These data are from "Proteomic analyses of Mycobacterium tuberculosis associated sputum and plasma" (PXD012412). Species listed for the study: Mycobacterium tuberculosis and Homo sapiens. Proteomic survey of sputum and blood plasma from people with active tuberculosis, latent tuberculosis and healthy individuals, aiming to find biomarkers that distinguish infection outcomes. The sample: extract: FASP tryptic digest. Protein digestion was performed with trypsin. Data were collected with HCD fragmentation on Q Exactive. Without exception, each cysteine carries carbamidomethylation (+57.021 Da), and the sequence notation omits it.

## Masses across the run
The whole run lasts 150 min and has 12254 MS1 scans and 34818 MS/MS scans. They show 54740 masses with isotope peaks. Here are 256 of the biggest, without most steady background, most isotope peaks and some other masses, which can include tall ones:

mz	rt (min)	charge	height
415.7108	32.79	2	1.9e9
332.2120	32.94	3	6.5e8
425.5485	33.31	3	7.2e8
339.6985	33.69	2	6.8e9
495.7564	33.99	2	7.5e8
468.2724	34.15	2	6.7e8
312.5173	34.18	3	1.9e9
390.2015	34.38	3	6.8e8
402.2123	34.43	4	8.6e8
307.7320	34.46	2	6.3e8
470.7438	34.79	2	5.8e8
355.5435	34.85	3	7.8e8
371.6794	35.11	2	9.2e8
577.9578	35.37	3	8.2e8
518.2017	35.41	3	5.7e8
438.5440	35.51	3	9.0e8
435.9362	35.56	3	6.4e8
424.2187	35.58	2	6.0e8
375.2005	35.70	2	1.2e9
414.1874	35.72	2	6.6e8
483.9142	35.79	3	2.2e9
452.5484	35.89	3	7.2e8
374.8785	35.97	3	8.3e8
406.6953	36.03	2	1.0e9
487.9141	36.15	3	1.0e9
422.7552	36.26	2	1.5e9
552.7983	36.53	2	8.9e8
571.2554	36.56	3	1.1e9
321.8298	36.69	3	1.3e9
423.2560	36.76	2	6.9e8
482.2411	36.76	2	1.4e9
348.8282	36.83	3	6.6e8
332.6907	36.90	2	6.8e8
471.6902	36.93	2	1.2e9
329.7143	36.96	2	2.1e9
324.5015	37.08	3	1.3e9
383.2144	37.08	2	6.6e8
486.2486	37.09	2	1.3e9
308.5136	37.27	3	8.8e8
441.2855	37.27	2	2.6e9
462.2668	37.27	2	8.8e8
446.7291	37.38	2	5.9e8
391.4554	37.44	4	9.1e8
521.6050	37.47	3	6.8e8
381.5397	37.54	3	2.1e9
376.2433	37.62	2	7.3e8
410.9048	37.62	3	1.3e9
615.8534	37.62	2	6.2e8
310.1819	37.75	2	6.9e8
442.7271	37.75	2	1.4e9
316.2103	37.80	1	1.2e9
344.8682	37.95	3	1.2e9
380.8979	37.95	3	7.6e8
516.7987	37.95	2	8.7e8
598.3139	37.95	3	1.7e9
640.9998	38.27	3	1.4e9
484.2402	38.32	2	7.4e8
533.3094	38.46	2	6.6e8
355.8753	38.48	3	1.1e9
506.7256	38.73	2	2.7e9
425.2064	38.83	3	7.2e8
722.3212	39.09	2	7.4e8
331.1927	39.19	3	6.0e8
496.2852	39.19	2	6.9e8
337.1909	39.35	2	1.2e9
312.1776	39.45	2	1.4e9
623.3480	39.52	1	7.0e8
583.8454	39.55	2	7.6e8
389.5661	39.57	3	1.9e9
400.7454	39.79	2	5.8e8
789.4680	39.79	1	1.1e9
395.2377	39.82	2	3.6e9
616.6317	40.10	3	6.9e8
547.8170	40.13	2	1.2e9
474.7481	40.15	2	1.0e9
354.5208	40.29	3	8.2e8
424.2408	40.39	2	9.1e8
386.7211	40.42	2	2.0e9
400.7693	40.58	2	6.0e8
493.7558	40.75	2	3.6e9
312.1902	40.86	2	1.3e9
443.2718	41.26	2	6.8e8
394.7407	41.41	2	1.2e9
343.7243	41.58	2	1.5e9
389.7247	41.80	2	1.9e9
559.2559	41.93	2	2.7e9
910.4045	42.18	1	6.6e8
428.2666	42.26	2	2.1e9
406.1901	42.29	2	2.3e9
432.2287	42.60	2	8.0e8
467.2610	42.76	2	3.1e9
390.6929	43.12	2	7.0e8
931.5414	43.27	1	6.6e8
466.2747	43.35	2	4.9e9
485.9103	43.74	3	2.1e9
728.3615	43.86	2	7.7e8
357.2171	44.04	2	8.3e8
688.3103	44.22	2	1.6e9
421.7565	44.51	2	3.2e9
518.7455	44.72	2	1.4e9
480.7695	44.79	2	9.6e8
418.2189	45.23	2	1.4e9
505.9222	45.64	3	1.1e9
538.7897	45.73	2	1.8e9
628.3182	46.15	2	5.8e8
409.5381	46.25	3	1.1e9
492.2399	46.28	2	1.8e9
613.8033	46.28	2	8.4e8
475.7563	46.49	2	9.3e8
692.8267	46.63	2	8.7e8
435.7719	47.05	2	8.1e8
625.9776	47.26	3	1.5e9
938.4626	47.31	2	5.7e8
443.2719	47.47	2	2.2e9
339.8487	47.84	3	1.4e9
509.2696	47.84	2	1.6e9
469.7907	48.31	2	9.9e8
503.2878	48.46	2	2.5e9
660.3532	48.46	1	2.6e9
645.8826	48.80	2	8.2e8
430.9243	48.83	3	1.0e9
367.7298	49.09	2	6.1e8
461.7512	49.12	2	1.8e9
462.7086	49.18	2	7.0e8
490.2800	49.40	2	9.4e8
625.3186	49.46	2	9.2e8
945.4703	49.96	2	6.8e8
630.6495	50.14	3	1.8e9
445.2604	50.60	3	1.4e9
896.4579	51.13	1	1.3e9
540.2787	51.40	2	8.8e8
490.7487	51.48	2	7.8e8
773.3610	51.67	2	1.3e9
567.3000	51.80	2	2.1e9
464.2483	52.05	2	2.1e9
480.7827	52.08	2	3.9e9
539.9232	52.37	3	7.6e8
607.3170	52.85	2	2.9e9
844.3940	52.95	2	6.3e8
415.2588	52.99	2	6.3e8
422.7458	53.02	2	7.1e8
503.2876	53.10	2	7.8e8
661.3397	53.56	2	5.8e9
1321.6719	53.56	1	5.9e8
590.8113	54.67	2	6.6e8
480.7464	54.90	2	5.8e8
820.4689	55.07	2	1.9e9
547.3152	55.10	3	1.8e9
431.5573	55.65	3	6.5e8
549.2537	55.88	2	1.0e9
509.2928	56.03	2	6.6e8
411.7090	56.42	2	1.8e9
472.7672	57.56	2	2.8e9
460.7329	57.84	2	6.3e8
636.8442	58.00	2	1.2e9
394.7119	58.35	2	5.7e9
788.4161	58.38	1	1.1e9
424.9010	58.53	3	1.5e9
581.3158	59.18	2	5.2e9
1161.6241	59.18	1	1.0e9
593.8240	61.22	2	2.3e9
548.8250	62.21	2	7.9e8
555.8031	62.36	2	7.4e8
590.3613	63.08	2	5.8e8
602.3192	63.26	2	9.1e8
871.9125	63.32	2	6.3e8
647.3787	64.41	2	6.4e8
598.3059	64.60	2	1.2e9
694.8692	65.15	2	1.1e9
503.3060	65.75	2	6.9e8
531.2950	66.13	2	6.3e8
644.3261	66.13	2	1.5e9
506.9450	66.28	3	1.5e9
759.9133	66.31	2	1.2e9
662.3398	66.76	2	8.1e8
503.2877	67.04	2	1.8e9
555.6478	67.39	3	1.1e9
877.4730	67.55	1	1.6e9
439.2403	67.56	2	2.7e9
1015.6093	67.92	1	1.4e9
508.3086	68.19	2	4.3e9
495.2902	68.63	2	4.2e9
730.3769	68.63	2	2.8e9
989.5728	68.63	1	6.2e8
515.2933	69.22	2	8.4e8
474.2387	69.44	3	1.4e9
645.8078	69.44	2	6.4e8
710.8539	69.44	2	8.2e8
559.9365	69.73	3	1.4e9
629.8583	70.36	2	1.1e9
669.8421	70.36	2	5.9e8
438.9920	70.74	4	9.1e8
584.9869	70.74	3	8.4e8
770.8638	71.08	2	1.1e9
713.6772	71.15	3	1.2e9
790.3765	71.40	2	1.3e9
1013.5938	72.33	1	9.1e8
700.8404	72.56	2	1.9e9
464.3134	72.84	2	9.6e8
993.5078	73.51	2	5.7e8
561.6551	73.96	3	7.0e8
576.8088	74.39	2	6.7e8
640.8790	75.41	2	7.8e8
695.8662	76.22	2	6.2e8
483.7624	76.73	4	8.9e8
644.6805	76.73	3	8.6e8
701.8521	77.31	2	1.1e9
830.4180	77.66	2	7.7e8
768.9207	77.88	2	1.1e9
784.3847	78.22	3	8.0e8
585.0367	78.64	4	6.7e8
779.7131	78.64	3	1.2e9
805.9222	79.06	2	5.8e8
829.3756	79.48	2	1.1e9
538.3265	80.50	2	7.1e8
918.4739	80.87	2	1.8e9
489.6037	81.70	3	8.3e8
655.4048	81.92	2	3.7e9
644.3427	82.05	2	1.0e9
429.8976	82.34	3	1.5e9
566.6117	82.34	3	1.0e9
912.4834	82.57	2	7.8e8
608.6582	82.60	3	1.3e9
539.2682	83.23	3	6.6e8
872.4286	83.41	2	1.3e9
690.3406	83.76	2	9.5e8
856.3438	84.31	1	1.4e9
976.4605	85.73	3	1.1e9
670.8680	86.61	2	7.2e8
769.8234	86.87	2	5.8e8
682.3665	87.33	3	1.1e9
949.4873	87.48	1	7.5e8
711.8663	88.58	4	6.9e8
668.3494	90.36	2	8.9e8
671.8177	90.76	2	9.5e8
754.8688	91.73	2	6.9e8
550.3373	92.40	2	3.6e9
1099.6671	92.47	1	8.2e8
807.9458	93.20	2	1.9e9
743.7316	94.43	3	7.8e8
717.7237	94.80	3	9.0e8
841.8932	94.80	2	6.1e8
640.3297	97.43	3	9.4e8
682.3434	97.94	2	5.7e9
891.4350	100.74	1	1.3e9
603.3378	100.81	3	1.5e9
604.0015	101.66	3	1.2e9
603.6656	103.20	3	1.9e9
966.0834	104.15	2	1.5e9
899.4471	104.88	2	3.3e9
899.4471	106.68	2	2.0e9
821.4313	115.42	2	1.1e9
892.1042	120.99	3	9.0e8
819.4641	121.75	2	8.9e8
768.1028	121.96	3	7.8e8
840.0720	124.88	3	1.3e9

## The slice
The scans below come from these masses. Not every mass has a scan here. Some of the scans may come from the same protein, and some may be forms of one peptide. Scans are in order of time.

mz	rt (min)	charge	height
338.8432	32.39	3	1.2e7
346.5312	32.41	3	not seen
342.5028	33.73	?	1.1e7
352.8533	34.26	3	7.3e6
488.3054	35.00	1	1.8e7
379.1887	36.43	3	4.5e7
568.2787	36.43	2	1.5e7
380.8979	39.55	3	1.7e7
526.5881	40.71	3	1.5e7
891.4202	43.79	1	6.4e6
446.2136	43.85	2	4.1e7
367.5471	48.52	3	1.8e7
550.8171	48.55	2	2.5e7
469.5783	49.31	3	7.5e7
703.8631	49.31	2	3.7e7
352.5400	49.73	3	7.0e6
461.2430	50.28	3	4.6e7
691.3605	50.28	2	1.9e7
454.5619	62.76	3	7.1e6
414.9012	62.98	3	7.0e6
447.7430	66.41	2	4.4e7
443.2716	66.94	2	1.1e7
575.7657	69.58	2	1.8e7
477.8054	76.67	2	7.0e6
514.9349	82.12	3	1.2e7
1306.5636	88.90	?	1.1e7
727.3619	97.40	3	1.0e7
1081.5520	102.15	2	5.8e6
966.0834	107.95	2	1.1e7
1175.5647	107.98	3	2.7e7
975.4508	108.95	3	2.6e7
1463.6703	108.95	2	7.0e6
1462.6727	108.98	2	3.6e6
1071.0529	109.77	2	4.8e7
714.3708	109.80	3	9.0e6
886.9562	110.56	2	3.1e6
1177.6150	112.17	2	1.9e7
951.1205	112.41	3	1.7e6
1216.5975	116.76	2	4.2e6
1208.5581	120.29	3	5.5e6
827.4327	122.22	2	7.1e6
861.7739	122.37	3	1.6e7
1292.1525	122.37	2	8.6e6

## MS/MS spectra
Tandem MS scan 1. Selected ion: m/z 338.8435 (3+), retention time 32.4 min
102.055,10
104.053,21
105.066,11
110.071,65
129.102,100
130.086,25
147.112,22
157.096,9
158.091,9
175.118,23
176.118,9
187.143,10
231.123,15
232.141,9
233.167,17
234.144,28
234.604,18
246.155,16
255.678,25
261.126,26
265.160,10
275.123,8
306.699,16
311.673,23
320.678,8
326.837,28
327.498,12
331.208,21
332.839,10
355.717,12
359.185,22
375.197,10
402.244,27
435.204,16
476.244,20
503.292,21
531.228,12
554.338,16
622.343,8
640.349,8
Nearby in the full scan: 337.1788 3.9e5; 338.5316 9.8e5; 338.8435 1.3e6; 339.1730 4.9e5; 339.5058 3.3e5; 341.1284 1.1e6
Peptide: EGDKHTLSK, probability 90%
Peak identities:
a1 102.055
imm. H 110.071
y1-18 129.102
y1-17 130.086
y1 147.112
y2 234.144
b5-18(2+) 275.123
prec-18(3+) 332.839

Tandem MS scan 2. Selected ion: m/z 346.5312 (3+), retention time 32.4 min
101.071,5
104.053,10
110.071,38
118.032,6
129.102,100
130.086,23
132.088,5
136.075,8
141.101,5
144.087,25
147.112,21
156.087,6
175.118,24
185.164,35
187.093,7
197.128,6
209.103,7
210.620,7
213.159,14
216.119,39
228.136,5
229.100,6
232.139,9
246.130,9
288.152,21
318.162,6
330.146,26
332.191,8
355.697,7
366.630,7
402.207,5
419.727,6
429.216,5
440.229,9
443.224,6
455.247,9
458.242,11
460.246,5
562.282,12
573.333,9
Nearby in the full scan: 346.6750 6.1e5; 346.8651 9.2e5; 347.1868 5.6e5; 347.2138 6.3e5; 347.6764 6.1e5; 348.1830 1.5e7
Peptide: KAGAHLQGGAK, probability 99%
Peak identities:
imm. Q 101.071
imm. H 110.071
y1-18 129.102
y1-17 130.086
y1 147.112
b4-17(2+) 156.087
y4 332.191
y7(2+) 355.697
b9-17(2+) 402.207
y9(2+) 419.727
y5-17 443.224
y10(2+) 455.247
y5 460.246
y6 573.333

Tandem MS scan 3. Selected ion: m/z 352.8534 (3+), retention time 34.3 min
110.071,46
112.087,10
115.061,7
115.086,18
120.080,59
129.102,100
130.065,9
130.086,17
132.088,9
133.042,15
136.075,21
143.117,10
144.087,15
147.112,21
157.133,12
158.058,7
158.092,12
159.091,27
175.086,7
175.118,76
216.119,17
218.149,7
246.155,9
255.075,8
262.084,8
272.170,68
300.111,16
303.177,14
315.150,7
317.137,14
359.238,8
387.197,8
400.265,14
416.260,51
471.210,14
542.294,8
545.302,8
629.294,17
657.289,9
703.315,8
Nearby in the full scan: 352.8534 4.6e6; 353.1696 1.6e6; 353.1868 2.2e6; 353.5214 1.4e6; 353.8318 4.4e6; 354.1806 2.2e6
Peptide: CRPGWKPR, probability 99%
Peak identities:
imm. R-17 112.087
a1 133.042
y1-17 158.092
imm. W 159.091
y1 175.118
y2 272.170
b2-17 300.111
b2 317.137
y3 400.265
b4 471.210
a5 629.294
b5 657.289

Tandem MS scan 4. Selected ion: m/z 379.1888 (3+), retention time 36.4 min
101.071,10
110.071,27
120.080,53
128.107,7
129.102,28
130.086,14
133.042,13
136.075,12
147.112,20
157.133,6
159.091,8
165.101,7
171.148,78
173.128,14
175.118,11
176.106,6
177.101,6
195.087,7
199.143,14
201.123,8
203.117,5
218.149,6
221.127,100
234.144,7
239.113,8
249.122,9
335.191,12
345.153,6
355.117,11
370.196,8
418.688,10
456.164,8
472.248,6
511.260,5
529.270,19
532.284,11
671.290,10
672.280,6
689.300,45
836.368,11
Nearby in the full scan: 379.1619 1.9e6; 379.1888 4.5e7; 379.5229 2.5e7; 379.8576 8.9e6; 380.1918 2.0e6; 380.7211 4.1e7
Peptide: VVTFCGHTSK, probability 99%
Peak identities:
imm. H 110.071
imm. F 120.080
y1-18 129.102
y1-17 130.086
imm. C(cam) 133.042
y1 147.112
a2 171.148
internal-VT-28 173.128
internal-GH 195.087
b2 199.143
internal-VT 201.123
internal-TF-28 221.127
y2 234.144
internal-HT 239.113
internal-TF 249.122
y3 335.191
y6(2+) 345.153
internal-CGH 355.117
y7(2+) 418.688
internal-CGHT 456.164
y4 472.248
y5-18 511.260
y5 529.270
y6-18 671.290
y6-17 672.280
y6 689.300
y7 836.368

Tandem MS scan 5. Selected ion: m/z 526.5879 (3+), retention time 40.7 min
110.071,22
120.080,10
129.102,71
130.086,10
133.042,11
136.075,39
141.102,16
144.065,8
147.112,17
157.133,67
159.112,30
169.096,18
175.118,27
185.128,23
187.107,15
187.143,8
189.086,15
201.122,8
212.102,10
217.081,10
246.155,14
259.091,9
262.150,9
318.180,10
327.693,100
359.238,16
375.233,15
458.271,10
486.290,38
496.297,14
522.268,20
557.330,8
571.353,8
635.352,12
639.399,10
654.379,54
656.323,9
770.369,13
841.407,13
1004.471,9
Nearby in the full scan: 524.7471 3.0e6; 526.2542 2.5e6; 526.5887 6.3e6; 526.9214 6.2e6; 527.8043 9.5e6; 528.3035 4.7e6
Peptide: TLQTEQEANTEGQK as its M+1 isotope, probability 60%
Peak identities:
y1-18 129.102
y1-17 130.086
y1 147.112
a2 187.143
y9 1004.471

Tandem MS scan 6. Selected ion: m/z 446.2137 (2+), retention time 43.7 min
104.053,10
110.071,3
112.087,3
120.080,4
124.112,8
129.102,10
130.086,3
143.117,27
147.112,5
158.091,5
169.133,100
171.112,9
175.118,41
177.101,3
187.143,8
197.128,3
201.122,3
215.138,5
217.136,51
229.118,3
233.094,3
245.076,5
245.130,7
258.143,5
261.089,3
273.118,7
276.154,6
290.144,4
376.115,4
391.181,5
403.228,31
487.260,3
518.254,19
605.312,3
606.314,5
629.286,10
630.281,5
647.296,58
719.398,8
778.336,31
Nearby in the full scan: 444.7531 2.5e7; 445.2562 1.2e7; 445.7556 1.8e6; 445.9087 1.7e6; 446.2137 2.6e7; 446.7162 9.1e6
Peptide: LMEDLDR, probability 99%
Peak identities:
imm. M 104.053
imm. R-17 112.087
y1-17 158.091
y1 175.118
internal-DL-28 201.122
a2 217.136
internal-DL 229.118
internal-ME-28 233.094
internal-ED 245.076
b2 245.130
internal-ME 261.089
y2-17 273.118
y2 290.144
internal-MED 376.115
y3 403.228
y4 518.254
y5-18 629.286
y5 647.296
y6 778.336

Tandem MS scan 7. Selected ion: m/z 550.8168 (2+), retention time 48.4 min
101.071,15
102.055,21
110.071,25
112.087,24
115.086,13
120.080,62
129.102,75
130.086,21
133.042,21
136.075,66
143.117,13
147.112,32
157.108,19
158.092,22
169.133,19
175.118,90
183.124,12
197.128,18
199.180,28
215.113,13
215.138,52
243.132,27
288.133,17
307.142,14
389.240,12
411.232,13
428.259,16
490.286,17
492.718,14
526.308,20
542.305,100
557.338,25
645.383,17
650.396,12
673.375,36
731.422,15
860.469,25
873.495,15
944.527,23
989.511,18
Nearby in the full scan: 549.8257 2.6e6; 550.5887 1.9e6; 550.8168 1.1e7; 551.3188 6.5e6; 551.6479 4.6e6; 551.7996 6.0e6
Peptide: RAGLQFPVGR, probability 99%
Peak identities:
imm. Q 101.071
imm. R-17 112.087
imm. F 120.080
y1-18 157.108
y1-17 158.092
y1 175.118
y2-17 215.113
y4-17 411.232
y4 428.259
b5 526.308
prec-17(2+) 542.305
a6 645.383
b6 673.375
y8 873.495
y9 944.527

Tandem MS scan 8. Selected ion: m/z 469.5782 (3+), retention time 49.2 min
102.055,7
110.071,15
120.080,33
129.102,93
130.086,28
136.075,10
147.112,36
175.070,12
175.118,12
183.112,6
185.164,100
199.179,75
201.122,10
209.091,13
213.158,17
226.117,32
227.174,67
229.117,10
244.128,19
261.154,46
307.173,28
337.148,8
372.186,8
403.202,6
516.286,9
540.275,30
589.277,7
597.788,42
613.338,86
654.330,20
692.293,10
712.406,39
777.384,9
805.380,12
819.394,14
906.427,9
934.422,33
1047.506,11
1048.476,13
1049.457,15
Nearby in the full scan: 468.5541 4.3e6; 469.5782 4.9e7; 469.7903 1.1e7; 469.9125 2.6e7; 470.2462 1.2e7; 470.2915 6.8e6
Peptide: VLDSGFREIENK, probability 90%
Peak identities:
imm. E 102.055
imm. F 120.080
y1-18 129.102
y1-17 130.086
y1 147.112
a2 185.164
b2 213.158
y2-17 244.128
y2 261.154
y3-18 372.186
y9(2+) 540.275
y10-17(2+) 589.277
y10(2+) 597.788
y11(2+) 654.330
Probably mixed in: IIVPLNNR/2 at m/z 469.79, with y1 175.118, b2 227.174, y3 403.202, y4 516.286, y5 613.338, y6 712.406

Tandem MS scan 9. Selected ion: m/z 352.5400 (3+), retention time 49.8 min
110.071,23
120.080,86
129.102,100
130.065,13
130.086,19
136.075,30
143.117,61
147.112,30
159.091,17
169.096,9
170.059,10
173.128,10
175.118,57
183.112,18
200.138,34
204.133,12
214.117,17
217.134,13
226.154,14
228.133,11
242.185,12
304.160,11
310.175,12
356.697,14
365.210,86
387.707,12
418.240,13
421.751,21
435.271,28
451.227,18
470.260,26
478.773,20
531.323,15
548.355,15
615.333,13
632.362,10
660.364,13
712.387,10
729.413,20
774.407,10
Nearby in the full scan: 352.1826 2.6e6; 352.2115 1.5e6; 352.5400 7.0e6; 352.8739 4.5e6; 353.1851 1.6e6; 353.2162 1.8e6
Peptide: VNLPFGRPR, probability 99%
Peak identities:
imm. F 120.080
y1 175.118
internal-NL-28 200.138
b2 214.117
internal-NL 228.133
b3-17 310.175
y6-17(2+) 356.697
y6(2+) 365.210
y7(2+) 421.751
y8-17(2+) 470.260
y8(2+) 478.773
y5-17 615.333
y5 632.362
y6-17 712.387
y6 729.413

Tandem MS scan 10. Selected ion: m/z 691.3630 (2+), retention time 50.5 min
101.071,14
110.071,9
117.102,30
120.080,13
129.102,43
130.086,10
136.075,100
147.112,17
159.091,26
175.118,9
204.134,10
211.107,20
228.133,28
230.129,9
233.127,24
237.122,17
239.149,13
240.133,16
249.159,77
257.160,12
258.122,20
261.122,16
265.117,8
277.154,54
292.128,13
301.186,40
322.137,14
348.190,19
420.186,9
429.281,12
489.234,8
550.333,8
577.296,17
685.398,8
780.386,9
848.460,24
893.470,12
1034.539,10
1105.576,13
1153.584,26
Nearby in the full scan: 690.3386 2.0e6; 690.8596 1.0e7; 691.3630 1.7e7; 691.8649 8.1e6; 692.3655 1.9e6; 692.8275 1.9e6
Peptide: YLAWYQQKPGK, probability 99%
Peak identities:
imm. Q 101.071
y1-18 129.102
y1-17 130.086
imm. Y 136.075
y1 147.112
imm. W 159.091
y2 204.134
internal-AW-28 230.129
a2 249.159
internal-QK 257.160
internal-AW 258.122
b2 277.154
internal-YQ 292.128
y3 301.186
b3 348.190
internal-YQQ 420.186
y4 429.281
y6 685.398
y7 848.460
y8 1034.539
y9 1105.576

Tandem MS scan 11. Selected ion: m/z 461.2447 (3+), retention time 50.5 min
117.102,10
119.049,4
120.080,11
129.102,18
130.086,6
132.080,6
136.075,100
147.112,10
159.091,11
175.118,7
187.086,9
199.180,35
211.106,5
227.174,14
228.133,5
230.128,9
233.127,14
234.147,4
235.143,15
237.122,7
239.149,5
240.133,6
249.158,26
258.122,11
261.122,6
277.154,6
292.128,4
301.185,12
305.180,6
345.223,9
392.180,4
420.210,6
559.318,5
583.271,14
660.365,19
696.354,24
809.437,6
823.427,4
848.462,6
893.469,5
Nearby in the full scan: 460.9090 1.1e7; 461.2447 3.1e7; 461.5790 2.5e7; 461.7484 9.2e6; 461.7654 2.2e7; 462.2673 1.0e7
Same neutral mass as scan 10, at another charge and at about the same time. The peaks in common include that scan's b2, y1, y3 and y7.
Peptide: YLAWYQQKPGK, probability 65%
Peak identities:
y1-18 129.102
y1-17 130.086
imm. Y 136.075
y1 147.112
imm. W 159.091
a2 249.158
b2 277.154
y3 301.185
y7 848.462

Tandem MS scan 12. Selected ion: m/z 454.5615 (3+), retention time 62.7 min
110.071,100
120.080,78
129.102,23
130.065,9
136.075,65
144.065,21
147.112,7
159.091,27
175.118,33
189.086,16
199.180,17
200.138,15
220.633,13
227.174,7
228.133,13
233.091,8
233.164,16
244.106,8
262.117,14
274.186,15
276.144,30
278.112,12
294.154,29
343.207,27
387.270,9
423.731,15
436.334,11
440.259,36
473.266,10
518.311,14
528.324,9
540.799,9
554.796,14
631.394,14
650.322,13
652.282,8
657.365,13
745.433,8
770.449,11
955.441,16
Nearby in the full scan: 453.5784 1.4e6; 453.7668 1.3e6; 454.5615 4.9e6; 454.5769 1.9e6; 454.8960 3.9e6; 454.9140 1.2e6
Peptide: LGVHPLSCHGWV, probability 60%
Peak identities:
imm. H 110.071
imm. W 159.091
y8 955.441

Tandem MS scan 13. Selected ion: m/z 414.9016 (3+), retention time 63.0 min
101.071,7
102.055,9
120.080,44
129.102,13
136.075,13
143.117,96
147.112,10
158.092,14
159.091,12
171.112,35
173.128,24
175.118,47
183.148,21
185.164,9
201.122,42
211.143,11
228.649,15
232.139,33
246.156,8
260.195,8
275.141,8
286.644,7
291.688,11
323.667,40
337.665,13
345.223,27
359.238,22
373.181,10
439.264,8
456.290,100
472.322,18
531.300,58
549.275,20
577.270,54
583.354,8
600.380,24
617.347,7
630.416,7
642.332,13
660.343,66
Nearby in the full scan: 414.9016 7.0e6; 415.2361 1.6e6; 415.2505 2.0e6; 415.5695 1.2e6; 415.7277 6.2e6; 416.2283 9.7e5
Peptide: TRN(+0.98)GFPLPLAR, probability 98%
Peak identities:
imm. F 120.080
y1-17 158.092
y1 175.118
y4(2+) 228.649
y2 246.156
b6(2+) 337.665
y3 359.238
b3 373.181
y4-17 439.264
y4 456.290
a5 549.275
b5 577.270

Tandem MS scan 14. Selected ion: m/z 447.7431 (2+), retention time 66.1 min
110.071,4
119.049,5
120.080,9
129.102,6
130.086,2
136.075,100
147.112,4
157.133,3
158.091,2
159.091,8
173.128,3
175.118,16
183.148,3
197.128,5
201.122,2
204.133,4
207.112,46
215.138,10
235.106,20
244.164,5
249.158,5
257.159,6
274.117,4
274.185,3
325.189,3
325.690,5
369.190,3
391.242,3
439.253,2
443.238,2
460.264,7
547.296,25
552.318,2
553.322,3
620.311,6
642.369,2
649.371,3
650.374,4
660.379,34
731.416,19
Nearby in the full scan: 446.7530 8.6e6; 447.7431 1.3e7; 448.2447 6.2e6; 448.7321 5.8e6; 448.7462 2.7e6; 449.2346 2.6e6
Peptide: YAISWVR, probability 99%
Peak identities:
imm. Y 136.075
y1-17 158.091
imm. W 159.091
internal-IS-28 173.128
y1 175.118
internal-IS 201.122
a2 207.112
b2 235.106
y2-17 257.159
internal-SW 274.117
y2 274.185
y3-17 443.238
y3 460.264
y4 547.296
y5-18 642.369
y5 660.379
y6 731.416

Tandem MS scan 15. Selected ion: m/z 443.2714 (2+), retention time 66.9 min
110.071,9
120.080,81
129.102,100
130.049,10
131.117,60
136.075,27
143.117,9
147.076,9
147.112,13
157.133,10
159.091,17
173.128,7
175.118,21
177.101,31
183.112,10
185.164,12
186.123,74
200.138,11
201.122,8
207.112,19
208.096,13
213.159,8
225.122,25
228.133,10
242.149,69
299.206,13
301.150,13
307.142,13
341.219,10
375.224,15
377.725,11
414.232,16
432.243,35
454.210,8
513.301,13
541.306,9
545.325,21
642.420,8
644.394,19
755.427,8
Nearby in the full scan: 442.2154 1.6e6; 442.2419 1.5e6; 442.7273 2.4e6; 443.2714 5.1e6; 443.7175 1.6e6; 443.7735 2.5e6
Peptide: LQVLGKDL, probability 99%
Peak identities:
b2-17 225.122
b2 242.149
internal-LGK 299.206
internal-GKD 301.150
b3 341.219
y3 375.224
b7(2+) 377.725
y4-18 414.232
y4 432.243
y5 545.325
y6 644.394
y7-17 755.427

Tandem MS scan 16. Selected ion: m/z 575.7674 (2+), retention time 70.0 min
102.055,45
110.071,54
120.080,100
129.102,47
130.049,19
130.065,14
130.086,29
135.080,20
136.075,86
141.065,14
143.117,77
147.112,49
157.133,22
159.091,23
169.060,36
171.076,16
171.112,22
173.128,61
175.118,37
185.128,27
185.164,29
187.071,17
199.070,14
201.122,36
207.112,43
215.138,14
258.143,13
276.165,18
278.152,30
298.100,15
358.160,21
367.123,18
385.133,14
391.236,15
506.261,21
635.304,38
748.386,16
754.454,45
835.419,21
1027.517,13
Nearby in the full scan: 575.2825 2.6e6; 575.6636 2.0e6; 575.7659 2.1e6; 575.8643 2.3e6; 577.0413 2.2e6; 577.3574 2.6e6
Peptide: EGESLEDLMK, probability 99%
Peak identities:
a1 102.055
y1-18 129.102
y1-17 130.086
y1 147.112
b2-18 169.060
b2 187.071
y2 278.152
b3-18 298.100
internal-LED 358.160
b4-18 385.133
y3 391.236
y4 506.261
y5 635.304
y6 748.386
y7 835.419

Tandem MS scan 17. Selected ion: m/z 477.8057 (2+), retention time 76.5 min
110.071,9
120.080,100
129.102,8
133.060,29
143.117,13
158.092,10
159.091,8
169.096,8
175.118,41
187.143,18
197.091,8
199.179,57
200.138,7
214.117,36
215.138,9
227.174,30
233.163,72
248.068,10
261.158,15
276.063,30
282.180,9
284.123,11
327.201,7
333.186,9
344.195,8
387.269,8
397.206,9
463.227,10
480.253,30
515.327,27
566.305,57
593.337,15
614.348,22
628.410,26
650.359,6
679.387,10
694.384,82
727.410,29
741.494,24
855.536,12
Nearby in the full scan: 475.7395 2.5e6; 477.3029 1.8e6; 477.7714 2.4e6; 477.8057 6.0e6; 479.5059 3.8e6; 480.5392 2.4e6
Peptide: VNLLQIVR, probability 99%
Peak identities:
y1-17 158.092
y1 175.118
b2-17 197.091
b2 214.117
b3 327.201
y3 387.269
y4 515.327
y5 628.410
y6 741.494
y7 855.536
Probably mixed in: FITIFGTR/2 at m/z 477.77, with b2 261.158, y3 333.186, y4 480.253, y5 593.337, y6 694.384

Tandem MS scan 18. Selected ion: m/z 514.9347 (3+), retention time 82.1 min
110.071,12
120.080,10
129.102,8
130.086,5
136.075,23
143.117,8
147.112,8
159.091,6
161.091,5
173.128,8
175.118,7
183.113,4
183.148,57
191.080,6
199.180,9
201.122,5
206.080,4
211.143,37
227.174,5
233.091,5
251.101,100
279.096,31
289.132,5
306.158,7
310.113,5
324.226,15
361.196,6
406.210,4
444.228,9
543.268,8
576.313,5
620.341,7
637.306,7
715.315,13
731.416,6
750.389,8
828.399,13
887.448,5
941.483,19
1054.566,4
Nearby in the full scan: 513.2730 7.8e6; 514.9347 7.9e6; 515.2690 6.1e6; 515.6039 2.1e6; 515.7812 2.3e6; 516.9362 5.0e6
Peptide: DYLPILLGDHMQK, probability 99%
Peak identities:
imm. H 110.071
y1-18 129.102
y1-17 130.086
imm. Y 136.075
y1 147.112
internal-LP-28 183.148
internal-IL-28 199.180
internal-LP 211.143
internal-IL 227.174
a2 251.101
b2 279.096
internal-GDH 310.113
internal-LPI 324.226
y3 406.210
y4 543.268
y10(2+) 576.313
y6 715.315
y7 828.399
y8 941.483
y9 1054.566

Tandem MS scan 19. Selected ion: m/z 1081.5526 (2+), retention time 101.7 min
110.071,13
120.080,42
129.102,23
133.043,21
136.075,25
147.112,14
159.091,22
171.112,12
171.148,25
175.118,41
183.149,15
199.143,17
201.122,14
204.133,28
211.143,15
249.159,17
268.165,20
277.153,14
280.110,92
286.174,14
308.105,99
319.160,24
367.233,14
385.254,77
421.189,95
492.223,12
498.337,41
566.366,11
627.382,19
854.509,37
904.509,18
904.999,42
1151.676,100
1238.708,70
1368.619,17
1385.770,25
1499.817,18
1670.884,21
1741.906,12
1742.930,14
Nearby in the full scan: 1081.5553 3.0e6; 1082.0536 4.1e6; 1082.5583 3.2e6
Peptide: CFLAGNNFSPTVNLELPLR, probability 99%
Peak identities:
imm. F 120.080
a1 133.043
y1 175.118
internal-LP-28 183.149
internal-TV 201.122
internal-LP 211.143
a2 280.110
b2 308.105
y3 385.254
b3 421.189
b4 492.223
y4 498.337
y5 627.382
y7 854.509
y10 1151.676
y11 1238.708
y12 1385.770
y13 1499.817
y15 1670.884
y16 1741.906

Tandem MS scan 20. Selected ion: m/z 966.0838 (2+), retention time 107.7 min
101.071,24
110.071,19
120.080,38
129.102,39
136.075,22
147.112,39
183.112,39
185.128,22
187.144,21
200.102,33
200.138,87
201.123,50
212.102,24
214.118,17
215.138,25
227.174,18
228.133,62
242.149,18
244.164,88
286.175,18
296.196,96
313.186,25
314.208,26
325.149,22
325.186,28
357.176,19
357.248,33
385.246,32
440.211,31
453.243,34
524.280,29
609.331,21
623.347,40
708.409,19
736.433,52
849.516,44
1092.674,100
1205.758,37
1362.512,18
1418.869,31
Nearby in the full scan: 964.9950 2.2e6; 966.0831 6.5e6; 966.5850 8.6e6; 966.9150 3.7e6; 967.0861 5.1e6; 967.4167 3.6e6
Peptide: VTIAQGGVLPNIQAVLLPK, probability 99%
Peak identities:
imm. Q 101.071
y1-18 129.102
y1 147.112
b2-18 183.112
internal-IA 185.128
internal-TI-28 187.144
internal-AQ 200.102
internal-NI-28 200.138
b2 201.123
internal-PN 212.102
internal-GGV 214.118
internal-TI 215.138
internal-LL 227.174
internal-NI 228.133
internal-IQ 242.149
y2 244.164
internal-TIA 286.175
b3-18 296.196
internal-IAQ 313.186
b3 314.208
internal-LPN 325.186
y3 357.248
b4 385.246
internal-PNIQ 453.243
internal-PNIQA 524.280
b7-18 609.331
internal-PNIQAV 623.347
b8-18 708.409
y10 1092.674
y11 1205.758
y14 1418.869

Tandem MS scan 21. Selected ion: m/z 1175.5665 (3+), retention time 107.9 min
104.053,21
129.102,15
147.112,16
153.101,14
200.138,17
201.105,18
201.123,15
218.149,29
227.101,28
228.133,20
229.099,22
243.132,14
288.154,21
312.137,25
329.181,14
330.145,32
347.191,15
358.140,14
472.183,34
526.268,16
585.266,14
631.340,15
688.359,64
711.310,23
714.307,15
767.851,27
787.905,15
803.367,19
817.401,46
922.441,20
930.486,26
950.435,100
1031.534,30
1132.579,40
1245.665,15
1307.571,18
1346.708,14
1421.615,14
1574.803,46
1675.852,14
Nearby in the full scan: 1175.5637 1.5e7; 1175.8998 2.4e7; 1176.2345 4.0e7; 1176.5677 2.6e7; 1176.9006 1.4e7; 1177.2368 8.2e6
Peptide: AMTVDREFPEMNLESVTPMTLTTLEGGNLEAK, probability 99%
Peak identities:
imm. M 104.053
y1-18 129.102
y1 147.112
y2-18 200.138
internal-PM-28 201.105
y2-17 201.123
y2 218.149
internal-PE 227.101
internal-NL 228.133
internal-PM 229.099
internal-LE 243.132
internal-SVT 288.154
internal-TPM-18 312.137
y3-18 329.181
internal-TPM 330.145
y3 347.191
internal-PEM 358.140
internal-PEMN 472.183
internal-PEMNL 585.266
y6 631.340
y7 688.359
b12(2+) 711.310
internal-PEMNLE 714.307
b13(2+) 767.851
y15(2+) 787.905
b7 803.367
y8 817.401
a8 922.441
y9 930.486
b8 950.435
y10 1031.534
y11 1132.579
y12 1245.665
b11 1307.571
y13 1346.708
b12 1421.615
y15 1574.803
y16 1675.852

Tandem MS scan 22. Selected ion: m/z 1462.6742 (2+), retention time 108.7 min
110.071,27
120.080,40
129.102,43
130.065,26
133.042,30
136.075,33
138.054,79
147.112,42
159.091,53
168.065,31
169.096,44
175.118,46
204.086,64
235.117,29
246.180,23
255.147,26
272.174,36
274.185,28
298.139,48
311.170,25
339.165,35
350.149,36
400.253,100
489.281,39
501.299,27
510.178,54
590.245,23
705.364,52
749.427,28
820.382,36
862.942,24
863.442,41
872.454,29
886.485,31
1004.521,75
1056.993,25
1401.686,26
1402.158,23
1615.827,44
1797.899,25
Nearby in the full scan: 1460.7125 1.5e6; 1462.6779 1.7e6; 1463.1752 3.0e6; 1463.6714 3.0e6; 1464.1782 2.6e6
Peptide: YWCLWEGAQN(+0.98)GRCPLLVDSEGWVK, probability 90%
Peak identities:
y1-18 129.102
imm. C(cam) 133.042
imm. Y 136.075
y1 147.112
imm. W 159.091
y2 246.180
b2 350.149
y4 489.281
b3 510.178
y7 820.382
y14 1615.827

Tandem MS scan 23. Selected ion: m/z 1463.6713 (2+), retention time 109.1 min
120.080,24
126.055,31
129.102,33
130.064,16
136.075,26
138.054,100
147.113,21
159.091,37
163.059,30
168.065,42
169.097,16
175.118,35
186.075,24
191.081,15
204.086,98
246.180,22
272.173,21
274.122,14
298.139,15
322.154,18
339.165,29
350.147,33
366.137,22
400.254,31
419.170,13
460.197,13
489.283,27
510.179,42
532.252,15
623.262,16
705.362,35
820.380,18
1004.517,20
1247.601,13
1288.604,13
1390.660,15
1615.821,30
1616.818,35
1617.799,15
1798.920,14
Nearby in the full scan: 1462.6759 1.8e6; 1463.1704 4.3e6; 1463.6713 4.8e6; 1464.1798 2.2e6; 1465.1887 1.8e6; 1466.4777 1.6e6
Peptide: YWCLWEGAQN(+0.98)GRCPLLVDSEGWVK as its M+2 isotope, probability 85%
Peak identities:
y1-18 129.102
imm. Y 136.075
y1 147.113
imm. W 159.091
y2 246.180
a2 322.154
b2 350.147
internal-WCL 460.197
y4 489.283
b3 510.179
b4 623.262
y6 705.362
y7 820.380
y14 1615.821
y14 M+1 1616.818

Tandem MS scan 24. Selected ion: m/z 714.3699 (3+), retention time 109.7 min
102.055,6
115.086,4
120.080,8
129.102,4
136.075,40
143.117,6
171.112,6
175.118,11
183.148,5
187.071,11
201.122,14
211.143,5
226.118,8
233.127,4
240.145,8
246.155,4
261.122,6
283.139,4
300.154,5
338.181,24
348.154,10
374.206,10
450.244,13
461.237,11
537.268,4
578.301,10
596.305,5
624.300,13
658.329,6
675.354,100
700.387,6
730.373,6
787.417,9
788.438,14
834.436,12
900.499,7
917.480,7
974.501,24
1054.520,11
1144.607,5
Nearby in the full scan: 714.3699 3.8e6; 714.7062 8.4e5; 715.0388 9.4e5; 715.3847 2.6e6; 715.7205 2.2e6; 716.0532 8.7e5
Peptide: SPYLYPLYGLGELPQGFAR, probability 99%
Peak identities:
imm. E 102.055
imm. F 120.080
imm. Y 136.075
internal-GL-28 143.117
internal-GL 171.112
y1 175.118
internal-PL-28 183.148
internal-GE 187.071
internal-PL 211.143
internal-PQ 226.118
internal-PY-28 233.127
y2 246.155
internal-PY 261.122
internal-PQG 283.139
internal-LGE 300.154
y6(2+) 338.181
b3 348.154
internal-PYL 374.206
y4 450.244
b4 461.237
internal-PYLY 537.268
y5 578.301
a5 596.305
b5 624.300
y6-17 658.329
y6 675.354
y7 788.438
b7 834.436
y8 917.480
y9 974.501
b9 1054.520
y11 1144.607

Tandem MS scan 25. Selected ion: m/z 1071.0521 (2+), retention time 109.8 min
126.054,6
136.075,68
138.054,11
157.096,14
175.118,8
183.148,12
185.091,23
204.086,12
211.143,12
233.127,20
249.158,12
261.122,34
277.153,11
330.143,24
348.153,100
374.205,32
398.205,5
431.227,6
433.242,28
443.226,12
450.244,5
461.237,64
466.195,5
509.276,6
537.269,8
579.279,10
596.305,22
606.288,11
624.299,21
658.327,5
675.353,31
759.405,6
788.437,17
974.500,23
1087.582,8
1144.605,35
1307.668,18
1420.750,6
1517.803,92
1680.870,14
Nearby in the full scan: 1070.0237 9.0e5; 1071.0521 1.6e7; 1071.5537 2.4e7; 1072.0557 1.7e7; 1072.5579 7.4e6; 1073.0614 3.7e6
Same neutral mass as scan 24, in a different charge state and at about the same time. Shared peaks include that scan's b4, b5, y1, y4, y6, y7, y9 and y11.
Peptide: SPYLYPLYGLGELPQGFAR, probability 99%
Peak identities:
imm. Y 136.075
a2 157.096
y1 175.118
internal-PL-28 183.148
b2 185.091
internal-PL 211.143
internal-PY-28 233.127
internal-YL-28 249.158
internal-PY 261.122
internal-YL 277.153
b3-18 330.143
b3 348.153
internal-PYL 374.205
internal-PLYG 431.227
a4 433.242
b4-18 443.226
y4 450.244
b4 461.237
internal-PYLY 537.269
a5 596.305
b5-18 606.288
b5 624.299
y6-17 658.327
y6 675.353
y14(2+) 759.405
y7 788.437
y9 974.500
y10 1087.582
y11 1144.605
y12 1307.668
y13 1420.750
y14 1517.803
y15 1680.870

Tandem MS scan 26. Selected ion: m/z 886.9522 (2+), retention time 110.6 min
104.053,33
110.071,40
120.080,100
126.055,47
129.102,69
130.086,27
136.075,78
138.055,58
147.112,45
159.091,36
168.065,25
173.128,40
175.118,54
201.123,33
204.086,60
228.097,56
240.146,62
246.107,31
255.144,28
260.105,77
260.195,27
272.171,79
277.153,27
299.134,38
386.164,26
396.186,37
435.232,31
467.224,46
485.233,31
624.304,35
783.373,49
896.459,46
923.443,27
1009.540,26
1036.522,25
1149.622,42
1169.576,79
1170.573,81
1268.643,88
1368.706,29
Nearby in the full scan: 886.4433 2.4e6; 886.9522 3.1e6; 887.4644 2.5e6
Peptide: MQINHAIDIICGFLK, probability 90%
Peak identities:
imm. M 104.053
imm. H 110.071
imm. F 120.080
y1-18 129.102
y1-17 130.086
y1 147.112
b2 260.105
y2 260.195
b5 624.304
b8 923.443
b9 1036.522
b10 1149.622

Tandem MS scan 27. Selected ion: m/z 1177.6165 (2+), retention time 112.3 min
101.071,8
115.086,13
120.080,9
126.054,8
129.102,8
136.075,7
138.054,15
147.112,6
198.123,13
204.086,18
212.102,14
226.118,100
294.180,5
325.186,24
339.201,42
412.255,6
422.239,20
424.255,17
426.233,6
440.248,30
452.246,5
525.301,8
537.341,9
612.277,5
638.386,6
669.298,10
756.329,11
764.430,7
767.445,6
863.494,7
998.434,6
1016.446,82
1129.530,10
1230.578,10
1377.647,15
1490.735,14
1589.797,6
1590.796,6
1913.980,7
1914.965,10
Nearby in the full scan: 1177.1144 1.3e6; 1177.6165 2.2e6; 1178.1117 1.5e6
Peptide: PQITPNLVIFTIPYSGCGTFK as its M+1 isotope, probability 90%
Peak identities:
imm. Q 101.071
imm. F 120.080
y1-18 129.102
imm. Y 136.075
y1 147.112
a2 198.123
internal-PN 212.102
b2 226.118
y2 294.180
internal-PNL 325.186
b3 339.201
a4 412.255
b4-18 422.239
internal-PNLV 424.255
internal-ITPN 426.233
b4 440.248
y4 452.246
y5 612.277
y6 669.298
y7 756.329
b7 764.430
b8 863.494
y9-18 998.434
y9 1016.446
y10 1129.530
y11 1230.578
y12 1377.647
y13 1490.735
y14 1589.797
y14 M+1 1590.796
y17 1913.980

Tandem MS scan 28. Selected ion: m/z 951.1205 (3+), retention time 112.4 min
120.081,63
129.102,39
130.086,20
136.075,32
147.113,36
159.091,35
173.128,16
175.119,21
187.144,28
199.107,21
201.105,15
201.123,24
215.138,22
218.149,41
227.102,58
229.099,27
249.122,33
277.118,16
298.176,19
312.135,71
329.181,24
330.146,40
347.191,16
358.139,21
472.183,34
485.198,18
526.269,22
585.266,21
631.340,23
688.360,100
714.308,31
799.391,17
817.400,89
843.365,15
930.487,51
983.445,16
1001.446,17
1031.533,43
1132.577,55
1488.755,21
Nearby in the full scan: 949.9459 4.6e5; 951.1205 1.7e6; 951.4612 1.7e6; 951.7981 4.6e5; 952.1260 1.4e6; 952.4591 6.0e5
Relative to scan 21, the neutral mass is about 673.34 Da lighter. The peaks in common include scan 21's y2, y3, y6, y7, y8, y9, y10 and y11.
Peptide: EFPEMNLESVTPMTLTTLEGGNLEAK, probability 90%
Peak identities:
imm. F 120.081
y1-18 129.102
y1-17 130.086
y1 147.113
internal-TL-28 187.144
internal-TP 199.107
internal-PM-28 201.105
y2-17 201.123
internal-TL 215.138
y2 218.149
internal-PE 227.102
internal-PM 229.099
a2 249.122
b2 277.118
internal-VTP 298.176
internal-TPM-18 312.135
y3-18 329.181
internal-TPM 330.146
y3 347.191
internal-PEM 358.139
internal-PEMN 472.183
b4-18 485.198
internal-PEMNL 585.266
y6 631.340
y7 688.360
internal-PEMNLE 714.308
y8-18 799.391
y8 817.400
b7-18 843.365
y9 930.487
y10 1031.533
y11 1132.577

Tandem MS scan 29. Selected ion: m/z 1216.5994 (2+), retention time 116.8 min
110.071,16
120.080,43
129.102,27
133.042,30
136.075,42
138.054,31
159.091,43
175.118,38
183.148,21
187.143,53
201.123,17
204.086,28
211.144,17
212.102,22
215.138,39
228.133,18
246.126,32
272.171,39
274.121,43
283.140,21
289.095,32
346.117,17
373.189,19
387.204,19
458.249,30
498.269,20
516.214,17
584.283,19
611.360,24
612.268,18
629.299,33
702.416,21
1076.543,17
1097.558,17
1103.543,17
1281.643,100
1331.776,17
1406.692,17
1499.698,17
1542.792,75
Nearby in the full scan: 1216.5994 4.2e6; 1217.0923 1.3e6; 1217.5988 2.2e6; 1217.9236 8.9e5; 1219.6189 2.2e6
Peptide: VLCQGFAFDIPGFYDSGLLQGK, probability 60%; QFM(+15.99)RQLSALSSDGEGQGRPVPR, probability 5%
Peak identities for the first candidate:
imm. F 120.080
y1-18 129.102
imm. C(cam) 133.042
imm. Y 136.075
internal-CQG 346.117
b3 373.189
y11-17(2+) 584.283
y7 702.416
y12 1281.643

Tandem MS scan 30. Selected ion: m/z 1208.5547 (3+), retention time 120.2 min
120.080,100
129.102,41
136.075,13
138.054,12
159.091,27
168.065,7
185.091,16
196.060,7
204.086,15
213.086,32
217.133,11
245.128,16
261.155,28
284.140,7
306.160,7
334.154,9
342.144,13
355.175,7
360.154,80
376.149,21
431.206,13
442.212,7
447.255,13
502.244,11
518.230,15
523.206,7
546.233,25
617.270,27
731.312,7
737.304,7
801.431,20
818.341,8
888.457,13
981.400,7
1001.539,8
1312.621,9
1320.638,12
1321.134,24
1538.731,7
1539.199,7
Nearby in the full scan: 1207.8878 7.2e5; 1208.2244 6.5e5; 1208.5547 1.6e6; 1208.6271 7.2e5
Peptide: DPFWANSYPYDFVDCSAIDKLDLSPWASVKN as its M+3 isotope, probability 90%
Peak identities:
imm. F 120.080
imm. Y 136.075
imm. W 159.091
a2 185.091
b2 213.086
internal-PF-28 217.133
internal-PF 245.128
y2 261.155
internal-PW 284.140
internal-FW-28 306.160
internal-FW 334.154
b3-18 342.144
internal-PWA 355.175
b3 360.154
internal-PYD 376.149
internal-PFW 431.206
y4 447.255
internal-PFWA 502.244
b4 546.233
b5 617.270
b6 731.312
b7 818.341
y8 888.457
b8 981.400
y9 1001.539
y23(2+) 1320.638
y23(2+) M+1 1321.134

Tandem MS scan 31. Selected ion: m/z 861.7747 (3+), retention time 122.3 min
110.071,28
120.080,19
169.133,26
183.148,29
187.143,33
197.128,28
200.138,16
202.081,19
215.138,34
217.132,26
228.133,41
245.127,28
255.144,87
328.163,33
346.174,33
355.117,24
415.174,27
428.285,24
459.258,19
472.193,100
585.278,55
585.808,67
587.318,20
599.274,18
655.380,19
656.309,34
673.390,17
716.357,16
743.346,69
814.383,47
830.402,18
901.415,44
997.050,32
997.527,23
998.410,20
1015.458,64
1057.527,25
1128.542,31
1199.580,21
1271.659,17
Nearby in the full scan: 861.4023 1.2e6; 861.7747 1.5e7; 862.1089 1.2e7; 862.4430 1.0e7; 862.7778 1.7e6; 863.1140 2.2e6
Peptide: LTPFTIQENLNLALNSASAIGCHV, probability 99%
Peak identities:
imm. H 110.071
imm. F 120.080
a2 187.143
b2-18 197.128
internal-NL-28 200.138
internal-NS 202.081
b2 215.138
internal-PF-28 217.132
internal-NL 228.133
internal-PF 245.127
y2 255.144
internal-TPF-18 328.163
internal-TPF 346.174
internal-GCH 355.117
y3 415.174
b4 459.258
y4 472.193
y5 585.278
internal-PFTIQ 587.318
b6-18 655.380
y6 656.309
b6 673.390
internal-PFTIQE 716.357
y7 743.346
y8 814.383
y9 901.415
y10 1015.458
y11 1128.542
y12 1199.580
b11 1271.659

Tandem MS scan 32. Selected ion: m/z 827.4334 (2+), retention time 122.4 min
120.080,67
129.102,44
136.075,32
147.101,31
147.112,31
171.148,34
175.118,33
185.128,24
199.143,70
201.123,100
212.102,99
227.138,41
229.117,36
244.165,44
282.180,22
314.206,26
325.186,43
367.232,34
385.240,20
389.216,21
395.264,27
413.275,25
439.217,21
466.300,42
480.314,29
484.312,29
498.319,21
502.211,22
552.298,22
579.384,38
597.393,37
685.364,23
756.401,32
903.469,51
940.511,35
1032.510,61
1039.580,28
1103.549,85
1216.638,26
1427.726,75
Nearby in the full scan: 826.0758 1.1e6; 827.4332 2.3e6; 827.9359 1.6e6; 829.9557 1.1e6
Peptide: DLSDALVIFQLYEK, probability 99%
Peak identities:
imm. F 120.080
y1-18 129.102
imm. Y 136.075
y1 147.112
a2 201.123
b2 229.117
internal-IFQ 389.216
y3 439.217
b5 502.211
y4 552.298
y7 940.511
y8 1039.580

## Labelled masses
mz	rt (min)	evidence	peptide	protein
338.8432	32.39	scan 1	EGDKHTLSK	S100A6
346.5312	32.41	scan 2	KAGAHLQGGAK	GAPDH
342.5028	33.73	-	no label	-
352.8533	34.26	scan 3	CRPGWKPR	ADGRE5 (or a close relative)
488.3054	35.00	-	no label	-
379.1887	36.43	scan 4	VVTFCGHTSK	C1QC
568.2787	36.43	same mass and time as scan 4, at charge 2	VVTFCGHTSK	C1QC
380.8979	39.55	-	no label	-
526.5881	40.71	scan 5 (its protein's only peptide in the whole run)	TLQTEQEANTEGQK as its M+1 isotope (uncertain)	AKAP9, if the peptide is right (rests on one peptide)
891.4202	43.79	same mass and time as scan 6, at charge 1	LMEDLDR	S100A6
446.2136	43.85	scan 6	LMEDLDR	S100A6
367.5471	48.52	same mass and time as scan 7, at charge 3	RAGLQFPVGR	H2AX (or a close relative)
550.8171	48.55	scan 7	RAGLQFPVGR	H2AX (or a close relative)
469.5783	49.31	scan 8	VLDSGFREIENK	PIGR
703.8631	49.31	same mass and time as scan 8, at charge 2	VLDSGFREIENK	PIGR
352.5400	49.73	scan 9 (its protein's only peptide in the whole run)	VNLPFGRPR	ENPP3 (rests on one peptide)
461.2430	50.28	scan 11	YLAWYQQKPGK (uncertain)	IGKV1-27 (or a close relative), if the peptide is right
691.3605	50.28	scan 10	YLAWYQQKPGK	IGKV1-27 (or a close relative)
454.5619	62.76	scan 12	LGVHPLSCHGWV (uncertain)	LDHA, if the peptide is right
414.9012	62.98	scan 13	TRN(+0.98)GFPLPLAR	LPO
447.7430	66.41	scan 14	YAISWVR	IGHV1-69D (or a close relative)
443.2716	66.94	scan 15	LQVLGKDL	LRG1
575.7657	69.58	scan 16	EGESLEDLMK	LCP1
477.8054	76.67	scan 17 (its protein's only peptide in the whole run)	VNLLQIVR	NDUFB1 (rests on one peptide)
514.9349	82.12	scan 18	DYLPILLGDHMQK	LPO
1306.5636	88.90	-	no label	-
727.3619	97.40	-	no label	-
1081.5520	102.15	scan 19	CFLAGNNFSPTVNLELPLR	MUC4
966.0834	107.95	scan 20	VTIAQGGVLPNIQAVLLPK	H2AX (or a close relative)
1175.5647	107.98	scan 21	AMTVDREFPEMNLESVTPMTLTTLEGGNLEAK	LCN1
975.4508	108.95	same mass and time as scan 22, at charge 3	YWCLWEGAQN(+0.98)GRCPLLVDSEGWVK	PIGR
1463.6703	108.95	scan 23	YWCLWEGAQN(+0.98)GRCPLLVDSEGWVK as its M+2 isotope	PIGR
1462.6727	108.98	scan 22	YWCLWEGAQN(+0.98)GRCPLLVDSEGWVK	PIGR
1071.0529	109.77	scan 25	SPYLYPLYGLGELPQGFAR	GDI2 (or a close relative)
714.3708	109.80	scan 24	SPYLYPLYGLGELPQGFAR	GDI2 (or a close relative)
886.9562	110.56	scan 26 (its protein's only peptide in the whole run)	MQINHAIDIICGFLK	OAS1 (rests on one peptide)
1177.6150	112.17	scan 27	PQITPNLVIFTIPYSGCGTFK as its M+1 isotope	-
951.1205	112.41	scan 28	EFPEMNLESVTPMTLTTLEGGNLEAK	LCN1
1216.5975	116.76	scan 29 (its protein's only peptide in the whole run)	VLCQGFAFDIPGFYDSGLLQGK (uncertain)	NQO2, if the peptide is right (rests on one peptide)
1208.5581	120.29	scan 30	DPFWANSYPYDFVDCSAIDKLDLSPWASVKN as its M+3 isotope	LPO
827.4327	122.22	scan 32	DLSDALVIFQLYEK	LCP1
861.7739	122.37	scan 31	LTPFTIQENLNLALNSASAIGCHV	LCP1
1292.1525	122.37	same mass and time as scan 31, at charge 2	LTPFTIQENLNLALNSASAIGCHV	LCP1

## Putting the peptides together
- Scans 1 and 6: 2 peptides of Protein S100-A6 (S100A6, P06703). These scans cover residues 23-31 and 56-62 of its 90 residues.
- Scans 7 and 20: 2 peptides of Histone H2AX (H2AX, P16104). These scans cover residues 21-30 and 101-119 of its 143 residues. Each could also come from a close relative.
- Scans 8, 22 and 23: 2 peptides of Polymeric immunoglobulin receptor (PIGR, P01833). These scans cover residues 383-406 and 586-597 of its 764 residues.
- Scans 13, 18 and 30: 3 peptides of Lactoperoxidase (LPO, P22079). These scans cover residues 183-193, 428-440 and 682-712 of its 712 residues.
- Scans 16, 31 and 32: 3 peptides of Plastin-2 (LCP1, P13796). These scans cover residues 185-208, 254-263 and 419-432 of its 627 residues.
- Scans 21 and 28: 2 peptides of Lipocalin-1 (LCN1, P31025). These scans cover residues 39-70 of its 176 residues.